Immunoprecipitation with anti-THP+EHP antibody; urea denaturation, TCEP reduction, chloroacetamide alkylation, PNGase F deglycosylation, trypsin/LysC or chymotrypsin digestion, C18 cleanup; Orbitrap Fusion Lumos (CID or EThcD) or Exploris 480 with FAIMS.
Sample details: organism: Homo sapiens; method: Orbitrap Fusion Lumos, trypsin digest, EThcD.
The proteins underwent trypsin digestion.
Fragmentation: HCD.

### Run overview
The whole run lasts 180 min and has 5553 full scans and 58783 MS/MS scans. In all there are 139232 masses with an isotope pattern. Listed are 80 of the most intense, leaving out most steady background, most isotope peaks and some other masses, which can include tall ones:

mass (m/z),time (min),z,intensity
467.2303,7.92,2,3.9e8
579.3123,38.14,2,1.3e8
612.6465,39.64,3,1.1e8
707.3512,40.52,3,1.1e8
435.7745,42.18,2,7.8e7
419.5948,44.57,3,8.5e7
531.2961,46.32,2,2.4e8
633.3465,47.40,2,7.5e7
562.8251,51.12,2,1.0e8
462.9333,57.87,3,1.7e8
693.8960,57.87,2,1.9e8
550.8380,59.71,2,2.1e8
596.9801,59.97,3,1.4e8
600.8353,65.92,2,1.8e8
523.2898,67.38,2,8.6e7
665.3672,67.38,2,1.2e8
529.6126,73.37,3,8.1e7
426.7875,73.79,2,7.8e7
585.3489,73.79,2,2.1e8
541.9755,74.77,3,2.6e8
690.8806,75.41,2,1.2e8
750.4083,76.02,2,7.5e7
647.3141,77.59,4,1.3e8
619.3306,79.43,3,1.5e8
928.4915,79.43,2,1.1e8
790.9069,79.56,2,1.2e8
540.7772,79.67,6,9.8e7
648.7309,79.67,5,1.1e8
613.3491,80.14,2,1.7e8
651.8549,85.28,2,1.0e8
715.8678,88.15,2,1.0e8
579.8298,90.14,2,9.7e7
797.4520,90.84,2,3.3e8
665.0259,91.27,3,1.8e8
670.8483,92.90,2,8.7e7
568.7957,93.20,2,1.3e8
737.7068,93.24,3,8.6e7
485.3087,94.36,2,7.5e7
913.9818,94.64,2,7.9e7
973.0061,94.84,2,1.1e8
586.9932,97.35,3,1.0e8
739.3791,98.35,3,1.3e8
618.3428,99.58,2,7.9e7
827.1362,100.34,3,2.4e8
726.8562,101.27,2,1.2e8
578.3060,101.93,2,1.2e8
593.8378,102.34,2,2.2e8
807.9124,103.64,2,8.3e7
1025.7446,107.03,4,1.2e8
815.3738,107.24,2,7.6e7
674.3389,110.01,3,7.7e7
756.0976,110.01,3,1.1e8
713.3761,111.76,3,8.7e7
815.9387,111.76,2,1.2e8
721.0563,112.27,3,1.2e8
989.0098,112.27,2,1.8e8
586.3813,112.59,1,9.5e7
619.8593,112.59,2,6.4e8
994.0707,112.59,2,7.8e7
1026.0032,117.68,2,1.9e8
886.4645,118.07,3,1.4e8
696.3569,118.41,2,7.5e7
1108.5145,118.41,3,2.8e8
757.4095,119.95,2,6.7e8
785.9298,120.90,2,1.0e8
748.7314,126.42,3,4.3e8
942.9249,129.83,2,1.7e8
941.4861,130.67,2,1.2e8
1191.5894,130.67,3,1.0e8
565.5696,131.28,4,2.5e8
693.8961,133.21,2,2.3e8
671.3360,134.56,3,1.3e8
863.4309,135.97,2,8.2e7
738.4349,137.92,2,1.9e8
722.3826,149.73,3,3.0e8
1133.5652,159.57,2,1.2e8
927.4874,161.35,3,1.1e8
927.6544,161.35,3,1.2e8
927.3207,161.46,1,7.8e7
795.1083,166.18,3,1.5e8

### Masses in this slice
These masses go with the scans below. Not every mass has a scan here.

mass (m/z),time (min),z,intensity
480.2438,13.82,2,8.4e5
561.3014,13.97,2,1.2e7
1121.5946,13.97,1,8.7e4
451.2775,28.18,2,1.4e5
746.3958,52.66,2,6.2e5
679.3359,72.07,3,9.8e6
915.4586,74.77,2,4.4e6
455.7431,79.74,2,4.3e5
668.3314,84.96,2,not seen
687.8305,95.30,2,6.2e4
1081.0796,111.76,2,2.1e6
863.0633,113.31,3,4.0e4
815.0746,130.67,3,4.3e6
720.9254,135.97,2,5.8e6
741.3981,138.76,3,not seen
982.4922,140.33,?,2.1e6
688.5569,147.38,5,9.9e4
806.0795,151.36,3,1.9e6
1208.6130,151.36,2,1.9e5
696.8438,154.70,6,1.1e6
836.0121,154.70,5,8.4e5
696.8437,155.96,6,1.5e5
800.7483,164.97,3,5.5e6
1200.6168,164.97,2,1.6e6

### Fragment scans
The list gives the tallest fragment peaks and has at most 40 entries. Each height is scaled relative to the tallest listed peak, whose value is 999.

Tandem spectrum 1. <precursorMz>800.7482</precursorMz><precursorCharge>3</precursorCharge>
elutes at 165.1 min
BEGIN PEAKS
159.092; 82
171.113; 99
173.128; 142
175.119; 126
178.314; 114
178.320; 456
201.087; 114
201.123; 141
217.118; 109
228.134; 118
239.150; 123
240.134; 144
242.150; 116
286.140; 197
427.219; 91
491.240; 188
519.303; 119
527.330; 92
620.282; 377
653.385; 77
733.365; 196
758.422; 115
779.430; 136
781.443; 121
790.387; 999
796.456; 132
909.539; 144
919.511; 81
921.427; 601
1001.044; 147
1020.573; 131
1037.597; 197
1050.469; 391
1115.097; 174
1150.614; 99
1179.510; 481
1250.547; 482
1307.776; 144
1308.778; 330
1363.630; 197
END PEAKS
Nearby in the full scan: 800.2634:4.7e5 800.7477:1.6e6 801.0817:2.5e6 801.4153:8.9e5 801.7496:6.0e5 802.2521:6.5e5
Identified fragments:
| m/z | ion |
|---|---|
| 175.12 | y1 |
| 491.24 | y4 |
| 620.28 | y5 |
| 733.37 | y6 |
| 790.39 | y7 |
| 921.43 | y8 |
| 1050.47 | y9 |
| 1179.51 | y10 |
| 1250.55 | y11 |
| 1363.63 | y12 |
| 796.46 | b7 |
| 909.54 | b8 |
| 1037.60 | b9 |
| 519.30 | b9^2 |
| 239.15 | b2-H2O |
| 240.13 | b2-NH3 |
| 779.43 | b7-NH3 |
| 1020.57 | b9-NH3 |
| 171.11 | internal GI |
| 201.09 | internal AE |
| 242.15 | internal LQ |
| 427.22 | internal PITD |
| 653.39 | internal PITDLL |
Peptide matches:
1) QKPITDLLQLAEEMGIENMAR, 0.99

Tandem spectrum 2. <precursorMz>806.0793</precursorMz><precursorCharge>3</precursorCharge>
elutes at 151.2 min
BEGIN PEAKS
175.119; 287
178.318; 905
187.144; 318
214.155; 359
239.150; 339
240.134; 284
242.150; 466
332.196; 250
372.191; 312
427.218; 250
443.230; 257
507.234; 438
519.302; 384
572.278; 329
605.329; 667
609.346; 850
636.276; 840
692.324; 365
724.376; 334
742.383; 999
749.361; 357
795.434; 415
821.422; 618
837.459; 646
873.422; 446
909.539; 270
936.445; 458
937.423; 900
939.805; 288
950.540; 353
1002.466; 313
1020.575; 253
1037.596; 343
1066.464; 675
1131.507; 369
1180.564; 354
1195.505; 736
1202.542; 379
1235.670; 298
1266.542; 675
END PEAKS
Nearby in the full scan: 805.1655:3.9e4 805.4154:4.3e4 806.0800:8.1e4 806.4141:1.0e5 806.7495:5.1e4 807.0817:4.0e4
Relative to scan 1, this peptide measures about 15.99 Da heavier. Shared peaks include scan 1's b8, b9, b9^2 and y1. Shifted by that mass: scan 1's y4 to 507.23, y5 to 636.28, y6 to 749.36, y8 to 937.42, y9 to 1066.46.
Identified fragments:
| m/z | ion |
|---|---|
| 175.12 | y1 |
| 507.23 | y4 |
| 636.28 | y5 |
| 749.36 | y6 |
| 937.42 | y8 |
| 1066.46 | y9 |
| 1195.51 | y10 |
| 1266.54 | y11 |
| 909.54 | b8 |
| 1037.60 | b9 |
| 519.30 | b9^2 |
| 572.28 | y5-CH4SO |
| 742.38 | y7-CH4SO |
| 873.42 | y8-CH4SO |
| 1002.47 | y9-CH4SO |
| 1131.51 | y10-CH4SO |
| 1202.54 | y11-CH4SO |
| 239.15 | b2-H2O |
| 240.13 | b2-NH3 |
| 1020.58 | b9-NH3 |
| 427.22 | internal PITD |
Peptide matches:
1) QKPITDLLQLAEEMGIENM(ox)AR, 0.99

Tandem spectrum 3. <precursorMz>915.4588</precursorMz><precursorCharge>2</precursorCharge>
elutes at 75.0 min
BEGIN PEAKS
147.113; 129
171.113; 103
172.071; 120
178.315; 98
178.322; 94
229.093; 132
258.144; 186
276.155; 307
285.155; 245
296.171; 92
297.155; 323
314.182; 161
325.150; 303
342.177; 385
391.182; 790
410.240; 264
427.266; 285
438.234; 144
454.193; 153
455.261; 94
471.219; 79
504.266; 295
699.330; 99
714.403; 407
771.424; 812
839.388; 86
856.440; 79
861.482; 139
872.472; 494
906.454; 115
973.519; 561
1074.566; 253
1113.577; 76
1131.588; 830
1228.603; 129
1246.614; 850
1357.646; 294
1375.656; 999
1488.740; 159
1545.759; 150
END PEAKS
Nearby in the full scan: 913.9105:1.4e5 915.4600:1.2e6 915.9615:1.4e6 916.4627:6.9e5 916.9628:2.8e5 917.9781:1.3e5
Identified fragments:
| m/z | ion |
|---|---|
| 147.11 | y1 |
| 276.16 | y2 |
| 391.18 | y3 |
| 504.27 | y4 |
| 714.40 | y6 |
| 771.42 | y7 |
| 872.47 | y8 |
| 973.52 | y9 |
| 1074.57 | y10 |
| 1131.59 | y11 |
| 1246.61 | y12 |
| 1375.66 | y13 |
| 1488.74 | y14 |
| 1545.76 | y15 |
| 171.11 | b2 |
| 285.16 | b3 |
| 342.18 | b4 |
| 455.26 | b5 |
| 699.33 | b7 |
| 258.14 | y2-H2O |
| 1113.58 | y11-H2O |
| 1228.60 | y12-H2O |
| 1357.65 | y13-H2O |
| 325.15 | b4-NH3 |
| 438.23 | b5-NH3 |
| 839.39 | b9-H2O |
| 314.18 | a4 |
| 427.27 | a5 |
| 906.45 | precursor-H2O^2 |
| 172.07 | internal GN |
| 229.09 | internal GNG |
Peptide matches:
1) IGNGLEDGTTTGPLIDEK, 0.99

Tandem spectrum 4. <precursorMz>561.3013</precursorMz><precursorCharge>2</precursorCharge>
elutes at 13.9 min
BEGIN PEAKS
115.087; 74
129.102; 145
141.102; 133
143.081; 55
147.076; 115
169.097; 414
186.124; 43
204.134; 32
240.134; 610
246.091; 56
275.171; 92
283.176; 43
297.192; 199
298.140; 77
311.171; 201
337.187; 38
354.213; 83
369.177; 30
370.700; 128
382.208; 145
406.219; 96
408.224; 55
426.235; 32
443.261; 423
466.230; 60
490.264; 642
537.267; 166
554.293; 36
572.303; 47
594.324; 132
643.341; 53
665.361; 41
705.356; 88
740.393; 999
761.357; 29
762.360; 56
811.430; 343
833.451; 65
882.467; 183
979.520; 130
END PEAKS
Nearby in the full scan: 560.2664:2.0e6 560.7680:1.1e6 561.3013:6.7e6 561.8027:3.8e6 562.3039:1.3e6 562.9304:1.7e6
Identified fragments:
| m/z | ion |
|---|---|
| 147.08 | y1 |
| 275.17 | y2 |
| 443.26 | y4 |
| 572.30 | y5 |
| 643.34 | y6 |
| 740.39 | y7 |
| 370.70 | y7^2 |
| 811.43 | y8 |
| 406.22 | y8^2 |
| 882.47 | y9 |
| 979.52 | y10 |
| 490.26 | y10^2 |
| 143.08 | b2 |
| 240.13 | b3 |
| 311.17 | b4 |
| 382.21 | b5 |
| 426.24 | y4-NH3 |
| 554.29 | y5-H2O |
| 115.09 | a2 |
| 283.18 | a4 |
| 354.21 | a5 |
| 141.10 | internal AP-CO |
| 169.10 | internal AP |
| 297.19 | internal PAK |
| 298.14 | internal PAE |
| 337.19 | internal PAAP |
| 369.18 | internal APAE |
| 408.22 | internal PAAPA |
| 466.23 | internal PAEPA |
| 537.27 | internal PAAPAE |
| 594.32 | internal PAEPAK |
Peptide matches:
1) AAPAAPAEPAKQ, 0.99

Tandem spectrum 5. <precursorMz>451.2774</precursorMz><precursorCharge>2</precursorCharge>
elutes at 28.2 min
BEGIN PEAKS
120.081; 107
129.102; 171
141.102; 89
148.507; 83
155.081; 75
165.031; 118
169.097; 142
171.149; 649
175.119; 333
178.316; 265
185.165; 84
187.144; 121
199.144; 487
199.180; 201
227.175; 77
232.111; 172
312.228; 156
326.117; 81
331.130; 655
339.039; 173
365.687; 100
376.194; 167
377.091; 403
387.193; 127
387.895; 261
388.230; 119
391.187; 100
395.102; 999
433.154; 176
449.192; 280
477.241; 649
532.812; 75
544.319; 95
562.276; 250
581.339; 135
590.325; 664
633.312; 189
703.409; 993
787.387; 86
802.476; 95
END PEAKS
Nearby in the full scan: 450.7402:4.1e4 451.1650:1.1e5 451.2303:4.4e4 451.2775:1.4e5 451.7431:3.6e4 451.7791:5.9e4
Identified fragments:
| m/z | ion |
|---|---|
| 175.12 | y1 |
| 376.19 | y4 |
| 477.24 | y5 |
| 590.33 | y6 |
| 703.41 | y7 |
| 802.48 | y8 |
| 199.14 | b2 |
| 312.23 | b3 |
| 171.15 | a2 |
| 199.18 | internal II-CO |
| 227.18 | internal II |
Peptide matches:
1) VVIITGGSR, 0.98
Likely co-fragmented peptide: LGPALGGC(cam)R, 2+, precursor 450.74. Ions: y4 449.19, y5 562.28, y6 633.31, y8 787.39

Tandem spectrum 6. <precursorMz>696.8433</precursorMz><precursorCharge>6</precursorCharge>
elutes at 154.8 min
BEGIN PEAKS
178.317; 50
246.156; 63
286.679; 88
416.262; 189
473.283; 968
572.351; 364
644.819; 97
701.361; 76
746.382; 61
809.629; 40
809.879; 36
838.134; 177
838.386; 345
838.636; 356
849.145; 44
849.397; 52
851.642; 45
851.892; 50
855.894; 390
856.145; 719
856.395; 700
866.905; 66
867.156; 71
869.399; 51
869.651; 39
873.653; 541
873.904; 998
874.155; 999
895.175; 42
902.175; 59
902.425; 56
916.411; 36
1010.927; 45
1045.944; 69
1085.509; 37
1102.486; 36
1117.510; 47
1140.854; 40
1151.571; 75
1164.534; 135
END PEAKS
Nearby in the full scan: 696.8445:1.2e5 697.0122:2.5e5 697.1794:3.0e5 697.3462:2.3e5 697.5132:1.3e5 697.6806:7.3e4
Identified fragments:
| m/z | ion |
|---|---|
| 246.16 | y2 |
| 416.26 | y4 |
| 473.28 | y5 |
| 572.35 | y6 |
| 286.68 | y6^2 |
| 746.38 | b6 |
| 1151.57 | b9 |
| 644.82 | b10^2 |
| 701.36 | b11^2 |
| 1085.51 | b17^2 |
| 1140.85 | b28^3 |
| 1164.53 | b29^3 |
Peptide matches:
1) RPYTLDYIEHIFTEFDELHGDRHFSDDAAIVGGIAR, 0.90

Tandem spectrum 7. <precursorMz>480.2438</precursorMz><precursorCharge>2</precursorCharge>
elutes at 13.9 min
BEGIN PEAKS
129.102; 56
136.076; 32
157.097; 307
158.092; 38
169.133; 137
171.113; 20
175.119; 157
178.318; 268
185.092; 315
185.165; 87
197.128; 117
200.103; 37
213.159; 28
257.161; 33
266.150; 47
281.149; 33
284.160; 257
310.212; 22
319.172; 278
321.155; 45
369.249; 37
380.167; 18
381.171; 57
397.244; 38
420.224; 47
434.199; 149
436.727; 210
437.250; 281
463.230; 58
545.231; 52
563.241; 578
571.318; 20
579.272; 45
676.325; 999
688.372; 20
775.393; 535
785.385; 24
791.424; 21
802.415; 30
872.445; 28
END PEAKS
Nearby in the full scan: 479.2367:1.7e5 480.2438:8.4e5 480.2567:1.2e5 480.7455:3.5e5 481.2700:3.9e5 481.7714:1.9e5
Identified fragments:
| m/z | ion |
|---|---|
| 175.12 | y1 |
| 319.17 | y3 |
| 434.20 | y4 |
| 563.24 | y5 |
| 676.33 | y6 |
| 775.39 | y7 |
| 872.45 | y8 |
| 436.73 | y8^2 |
| 185.09 | b2 |
| 284.16 | b3 |
| 397.24 | b4 |
| 158.09 | y1-NH3 |
| 545.23 | y5-H2O |
| 266.15 | b3-H2O |
| 157.10 | a2 |
| 369.25 | a4 |
| 169.13 | internal PV-CO |
| 185.17 | internal VI-CO |
| 197.13 | internal PV |
| 213.16 | internal VI |
| 310.21 | internal PVI |
Peptide matches:
1) SPVIEDGSR, 0.99

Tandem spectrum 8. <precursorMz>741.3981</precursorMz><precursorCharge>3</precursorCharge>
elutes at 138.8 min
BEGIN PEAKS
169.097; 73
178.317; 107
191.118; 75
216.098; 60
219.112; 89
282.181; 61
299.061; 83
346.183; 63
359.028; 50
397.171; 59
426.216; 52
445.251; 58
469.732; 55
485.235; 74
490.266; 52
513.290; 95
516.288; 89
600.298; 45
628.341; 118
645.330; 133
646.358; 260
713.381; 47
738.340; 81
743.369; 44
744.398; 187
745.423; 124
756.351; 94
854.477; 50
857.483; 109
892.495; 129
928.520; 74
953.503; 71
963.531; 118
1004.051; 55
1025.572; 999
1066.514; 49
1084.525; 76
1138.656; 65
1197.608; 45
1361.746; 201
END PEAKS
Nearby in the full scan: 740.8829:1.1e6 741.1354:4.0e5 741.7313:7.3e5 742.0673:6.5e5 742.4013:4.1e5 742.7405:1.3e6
Identified fragments:
| m/z | ion |
|---|---|
| 346.18 | y3 |
| 445.25 | y4 |
| 516.29 | y5 |
| 645.33 | y6 |
| 744.40 | y7 |
| 857.48 | y8 |
| 928.52 | y9 |
| 1025.57 | y10 |
| 513.29 | y10^2 |
| 1138.66 | y11 |
| 485.24 | b5 |
| 756.35 | b8 |
| 1084.53 | b11 |
| 1197.61 | b12 |
| 397.17 | b4-NH3 |
| 738.34 | b8-H2O |
| 1066.51 | b11-H2O |
| 169.10 | internal AP |
| 216.10 | internal SQ |
| 282.18 | internal LPA |
| 600.30 | internal PSSISQ |
Peptide matches:
1) QLDGAPSSISQLPAIVEAVGNR, 0.99

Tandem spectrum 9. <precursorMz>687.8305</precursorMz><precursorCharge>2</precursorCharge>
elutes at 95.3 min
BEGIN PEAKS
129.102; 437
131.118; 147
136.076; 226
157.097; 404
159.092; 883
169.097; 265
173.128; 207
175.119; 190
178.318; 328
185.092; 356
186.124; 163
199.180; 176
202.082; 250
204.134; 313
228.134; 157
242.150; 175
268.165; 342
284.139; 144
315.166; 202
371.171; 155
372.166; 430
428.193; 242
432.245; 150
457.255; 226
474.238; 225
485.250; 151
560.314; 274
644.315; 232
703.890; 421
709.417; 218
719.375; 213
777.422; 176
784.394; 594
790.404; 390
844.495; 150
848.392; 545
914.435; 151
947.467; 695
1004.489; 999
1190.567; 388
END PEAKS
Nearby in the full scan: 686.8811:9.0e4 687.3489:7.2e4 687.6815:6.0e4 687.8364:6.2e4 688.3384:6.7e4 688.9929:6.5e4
Identified fragments:
| m/z | ion |
|---|---|
| 204.13 | y2 |
| 432.25 | y4 |
| 719.38 | y7 |
| 947.47 | y9 |
| 474.24 | y9^2 |
| 1004.49 | y10 |
| 1190.57 | y11 |
| 644.32 | y12^2 |
| 185.09 | b2 |
| 371.17 | b3 |
| 428.19 | b4 |
| 129.10 | y1-H2O |
| 186.12 | y2-H2O |
| 315.17 | y3-H2O |
| 157.10 | a2 |
| 284.14 | internal PW |
| 159.09 | W immonium |
Peptide matches:
1) SPWGPMGMVVEGK, 0.99

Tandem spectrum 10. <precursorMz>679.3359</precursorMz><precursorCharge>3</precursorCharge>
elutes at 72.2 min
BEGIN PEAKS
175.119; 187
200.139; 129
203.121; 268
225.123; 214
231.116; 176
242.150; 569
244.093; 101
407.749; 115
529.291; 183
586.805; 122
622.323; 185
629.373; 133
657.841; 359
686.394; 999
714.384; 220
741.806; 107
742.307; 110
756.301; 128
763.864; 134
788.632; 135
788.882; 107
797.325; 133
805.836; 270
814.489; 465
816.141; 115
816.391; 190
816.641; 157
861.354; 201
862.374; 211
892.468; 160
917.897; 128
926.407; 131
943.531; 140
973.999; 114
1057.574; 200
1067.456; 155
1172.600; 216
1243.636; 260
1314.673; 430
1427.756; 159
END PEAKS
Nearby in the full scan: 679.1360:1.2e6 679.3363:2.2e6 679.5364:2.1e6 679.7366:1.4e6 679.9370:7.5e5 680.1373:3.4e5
Identified fragments: nothing assigned
Peptide matches: no reliable match
Seems to contain ions of: IQVMVDHANNGEHYDQLIAADNEKGNQIVR, 5+, precursor 679.14. Ions: y1 175.12, b2 242.15, y5 629.37, y6 686.39, y7 814.49, y8 943.53, y9 1057.57, y10 1172.60, y11 1243.64, y12 1314.67, y13 1427.76

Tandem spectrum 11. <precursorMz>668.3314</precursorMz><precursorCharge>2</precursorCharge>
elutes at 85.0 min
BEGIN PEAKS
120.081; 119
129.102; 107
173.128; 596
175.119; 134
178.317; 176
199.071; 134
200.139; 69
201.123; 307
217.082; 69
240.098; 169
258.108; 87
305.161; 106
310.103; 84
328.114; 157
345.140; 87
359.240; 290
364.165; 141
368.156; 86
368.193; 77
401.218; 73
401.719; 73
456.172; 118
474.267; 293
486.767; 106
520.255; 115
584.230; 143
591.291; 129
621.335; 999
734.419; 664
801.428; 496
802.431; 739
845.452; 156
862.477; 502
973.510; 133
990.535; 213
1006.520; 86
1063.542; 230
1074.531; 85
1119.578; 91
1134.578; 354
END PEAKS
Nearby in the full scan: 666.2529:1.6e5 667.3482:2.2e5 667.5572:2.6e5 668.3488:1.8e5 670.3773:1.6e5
Identified fragments:
| m/z | ion |
|---|---|
| 175.12 | y1 |
| 359.24 | y3 |
| 474.27 | y4 |
| 621.34 | y5 |
| 734.42 | y6 |
| 862.48 | y7 |
| 990.54 | y8 |
| 1119.58 | y9 |
| 217.08 | b2 |
| 845.45 | y7-NH3 |
| 973.51 | y8-NH3 |
| 486.77 | y8-H2O^2 |
| 199.07 | b2-H2O |
| 328.11 | b3-H2O |
| 456.17 | b4-H2O |
| 584.23 | b5-H2O |
| 240.10 | internal EQ-H2O |
| 258.11 | internal EQ |
| 345.14 | internal SEQ |
| 120.08 | F immonium |
Peptide matches:
1) ESEQQIFDALR, 0.99
Likely co-fragmented peptide: SIAGGFPLAGVC(cam)GK, 2+, precursor 667.35. Ions: b2 201.12, y3 364.17, y5 520.26, y6 591.29, y8 801.43

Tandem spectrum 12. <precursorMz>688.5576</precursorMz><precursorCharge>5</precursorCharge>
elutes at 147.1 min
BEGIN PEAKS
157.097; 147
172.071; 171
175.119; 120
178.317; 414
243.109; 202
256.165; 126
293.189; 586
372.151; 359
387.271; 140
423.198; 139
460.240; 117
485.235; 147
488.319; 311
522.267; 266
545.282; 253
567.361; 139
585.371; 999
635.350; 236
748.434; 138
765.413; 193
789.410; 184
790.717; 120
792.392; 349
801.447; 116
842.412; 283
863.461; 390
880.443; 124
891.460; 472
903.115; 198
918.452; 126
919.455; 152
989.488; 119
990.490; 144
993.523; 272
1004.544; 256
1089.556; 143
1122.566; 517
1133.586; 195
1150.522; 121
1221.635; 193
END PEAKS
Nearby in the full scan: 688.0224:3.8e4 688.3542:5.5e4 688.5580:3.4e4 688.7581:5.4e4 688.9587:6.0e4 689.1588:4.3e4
Identified fragments:
| m/z | ion |
|---|---|
| 175.12 | y1 |
| 387.27 | y3 |
| 488.32 | y4 |
| 585.37 | y5 |
| 293.19 | y5^2 |
| 801.45 | y7 |
| 423.20 | b4 |
| 522.27 | b5 |
| 635.35 | b6 |
| 748.43 | b7 |
| 863.46 | b8 |
| 842.41 | b25^3 |
| 567.36 | y5-H2O |
Peptide matches:
1) VADHVLLDPAAVMHSSMADLAHSVGISEPTIVR, 0.90

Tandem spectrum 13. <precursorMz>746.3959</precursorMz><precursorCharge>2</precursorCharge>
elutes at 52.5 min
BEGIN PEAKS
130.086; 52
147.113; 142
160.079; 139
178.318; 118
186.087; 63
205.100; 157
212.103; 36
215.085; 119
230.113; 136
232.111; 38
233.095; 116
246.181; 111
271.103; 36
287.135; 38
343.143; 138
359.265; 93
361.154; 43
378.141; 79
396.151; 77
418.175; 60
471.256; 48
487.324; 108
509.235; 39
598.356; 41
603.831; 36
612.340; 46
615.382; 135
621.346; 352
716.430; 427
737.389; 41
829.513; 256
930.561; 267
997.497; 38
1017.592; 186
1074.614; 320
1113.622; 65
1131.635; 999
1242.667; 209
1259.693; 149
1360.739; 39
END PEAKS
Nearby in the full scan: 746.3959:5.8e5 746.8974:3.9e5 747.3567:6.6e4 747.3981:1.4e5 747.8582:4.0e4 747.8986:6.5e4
Identified fragments:
| m/z | ion |
|---|---|
| 147.11 | y1 |
| 246.18 | y2 |
| 359.27 | y3 |
| 487.32 | y4 |
| 615.38 | y5 |
| 716.43 | y6 |
| 829.51 | y7 |
| 930.56 | y8 |
| 1017.59 | y9 |
| 1074.61 | y10 |
| 1131.64 | y11 |
| 1259.69 | y12 |
| 1360.74 | y13 |
| 233.10 | b2 |
| 361.15 | b3 |
| 418.18 | b4 |
| 130.09 | y1-NH3 |
| 598.36 | y5-NH3 |
| 1113.62 | y11-H2O |
| 1242.67 | y12-NH3 |
| 621.35 | y12-H2O^2 |
| 215.09 | b2-H2O |
| 343.14 | b3-H2O |
| 205.10 | a2 |
| 737.39 | precursor-H2O^2 |
| 186.09 | internal QG |
| 212.10 | internal TQ-H2O |
| 230.11 | internal TQ |
| 287.14 | internal TQG |
| 471.26 | internal LTQQ |
Peptide matches:
1) MTQGGSTLTQQLVK, 0.99

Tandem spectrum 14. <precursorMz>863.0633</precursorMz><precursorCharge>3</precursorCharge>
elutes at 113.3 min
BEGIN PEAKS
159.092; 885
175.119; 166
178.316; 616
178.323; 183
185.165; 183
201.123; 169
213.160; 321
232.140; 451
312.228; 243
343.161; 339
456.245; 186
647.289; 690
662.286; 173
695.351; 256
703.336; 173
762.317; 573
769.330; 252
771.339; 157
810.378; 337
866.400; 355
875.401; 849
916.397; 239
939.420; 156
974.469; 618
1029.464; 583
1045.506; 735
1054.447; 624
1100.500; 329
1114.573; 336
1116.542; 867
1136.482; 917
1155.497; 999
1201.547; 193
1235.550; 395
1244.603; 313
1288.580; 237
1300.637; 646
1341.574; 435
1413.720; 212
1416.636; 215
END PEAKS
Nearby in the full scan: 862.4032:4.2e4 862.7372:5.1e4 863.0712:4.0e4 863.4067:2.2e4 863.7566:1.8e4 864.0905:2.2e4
Identified fragments:
| m/z | ion |
|---|---|
| 175.12 | y1 |
| 232.14 | y2 |
| 647.29 | y5 |
| 762.32 | y6 |
| 875.40 | y7 |
| 974.47 | y8 |
| 1045.51 | y9 |
| 1116.54 | y10 |
| 1244.60 | y11 |
| 695.35 | b5 |
| 810.38 | b6 |
| 939.42 | b7 |
| 1054.45 | b8 |
| 1155.50 | b9 |
| 1341.57 | b10 |
| 662.29 | b10-H2O^2 |
| 1029.46 | b17-H2O^2 |
| 185.17 | internal VI-CO |
| 213.16 | internal VI |
| 159.09 | W immonium |
Peptide matches:
1) RDFYIDEDTWQAAVIDHYDGR picked at isotope +2, 0.99

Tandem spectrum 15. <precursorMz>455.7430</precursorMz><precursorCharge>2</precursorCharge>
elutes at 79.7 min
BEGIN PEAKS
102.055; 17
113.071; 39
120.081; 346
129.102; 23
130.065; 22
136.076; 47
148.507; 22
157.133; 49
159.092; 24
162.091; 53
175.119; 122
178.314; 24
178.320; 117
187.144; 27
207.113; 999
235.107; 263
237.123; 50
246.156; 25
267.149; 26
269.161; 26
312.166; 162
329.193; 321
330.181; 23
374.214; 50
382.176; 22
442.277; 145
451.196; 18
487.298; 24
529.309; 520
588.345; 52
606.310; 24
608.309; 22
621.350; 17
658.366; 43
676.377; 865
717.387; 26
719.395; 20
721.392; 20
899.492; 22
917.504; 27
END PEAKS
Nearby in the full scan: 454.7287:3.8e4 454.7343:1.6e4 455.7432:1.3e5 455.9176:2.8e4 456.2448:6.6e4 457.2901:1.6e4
Identified fragments:
| m/z | ion |
|---|---|
| 175.12 | y1 |
| 329.19 | y3 |
| 442.28 | y4 |
| 529.31 | y5 |
| 676.38 | y6 |
| 235.11 | b2 |
| 382.18 | b3 |
| 312.17 | y3-NH3 |
| 658.37 | y6-H2O |
| 330.18 | y6-NH3^2 |
| 451.20 | b4-H2O |
| 207.11 | a2 |
| 120.08 | F immonium |
Peptide matches:
1) SFFSLPGR, 0.99

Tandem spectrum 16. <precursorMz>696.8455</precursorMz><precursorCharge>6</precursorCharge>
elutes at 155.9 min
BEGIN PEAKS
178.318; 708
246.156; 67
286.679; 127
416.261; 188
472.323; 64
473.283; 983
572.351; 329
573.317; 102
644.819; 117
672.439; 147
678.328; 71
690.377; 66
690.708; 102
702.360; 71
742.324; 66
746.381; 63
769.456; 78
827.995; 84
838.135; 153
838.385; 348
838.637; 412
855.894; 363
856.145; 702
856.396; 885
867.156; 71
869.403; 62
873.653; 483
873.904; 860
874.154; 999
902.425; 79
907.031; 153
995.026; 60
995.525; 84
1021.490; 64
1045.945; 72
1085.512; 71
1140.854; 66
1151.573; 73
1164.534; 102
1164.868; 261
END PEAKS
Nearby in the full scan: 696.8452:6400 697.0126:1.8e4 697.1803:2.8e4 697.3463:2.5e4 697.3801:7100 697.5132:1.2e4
Same precursor as scan 6. Shared peaks include that scan's b17^2, b28^3, b29^3, y2, y4, y5, y6 and y6^2.
Identified fragments:
| m/z | ion |
|---|---|
| 246.16 | y2 |
| 416.26 | y4 |
| 473.28 | y5 |
| 572.35 | y6 |
| 286.68 | y6^2 |
| 746.38 | b6 |
| 1151.57 | b9 |
| 644.82 | b10^2 |
| 1085.51 | b17^2 |
| 1140.85 | b28^3 |
| 1164.53 | b29^3 |
| 1164.87 | b29^3 isotope |
Peptide matches:
1) RPYTLDYIEHIFTEFDELHGDRHFSDDAAIVGGIAR, 0.90

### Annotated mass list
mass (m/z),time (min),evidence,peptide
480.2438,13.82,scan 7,SPVIEDGSR
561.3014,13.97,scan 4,AAPAAPAEPAKQ
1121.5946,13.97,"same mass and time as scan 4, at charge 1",AAPAAPAEPAKQ
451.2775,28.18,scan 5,VVIITGGSR
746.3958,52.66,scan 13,MTQGGSTLTQQLVK
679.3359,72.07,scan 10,not assigned
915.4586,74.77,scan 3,IGNGLEDGTTTGPLIDEK
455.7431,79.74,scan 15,SFFSLPGR
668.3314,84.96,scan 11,ESEQQIFDALR
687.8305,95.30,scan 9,SPWGPMGMVVEGK
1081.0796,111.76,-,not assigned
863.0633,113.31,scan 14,RDFYIDEDTWQAAVIDHYDGR picked at isotope +2
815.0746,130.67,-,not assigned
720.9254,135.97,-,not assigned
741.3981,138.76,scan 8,QLDGAPSSISQLPAIVEAVGNR
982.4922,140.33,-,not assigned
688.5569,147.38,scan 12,VADHVLLDPAAVMHSSMADLAHSVGISEPTIVR
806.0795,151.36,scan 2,QKPITDLLQLAEEMGIENM(ox)AR
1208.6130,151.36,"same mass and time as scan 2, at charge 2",QKPITDLLQLAEEMGIENM(ox)AR
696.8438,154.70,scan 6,RPYTLDYIEHIFTEFDELHGDRHFSDDAAIVGGIAR
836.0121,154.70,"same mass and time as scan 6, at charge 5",RPYTLDYIEHIFTEFDELHGDRHFSDDAAIVGGIAR
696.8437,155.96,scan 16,RPYTLDYIEHIFTEFDELHGDRHFSDDAAIVGGIAR
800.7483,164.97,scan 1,QKPITDLLQLAEEMGIENMAR
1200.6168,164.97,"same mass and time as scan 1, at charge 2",QKPITDLLQLAEEMGIENMAR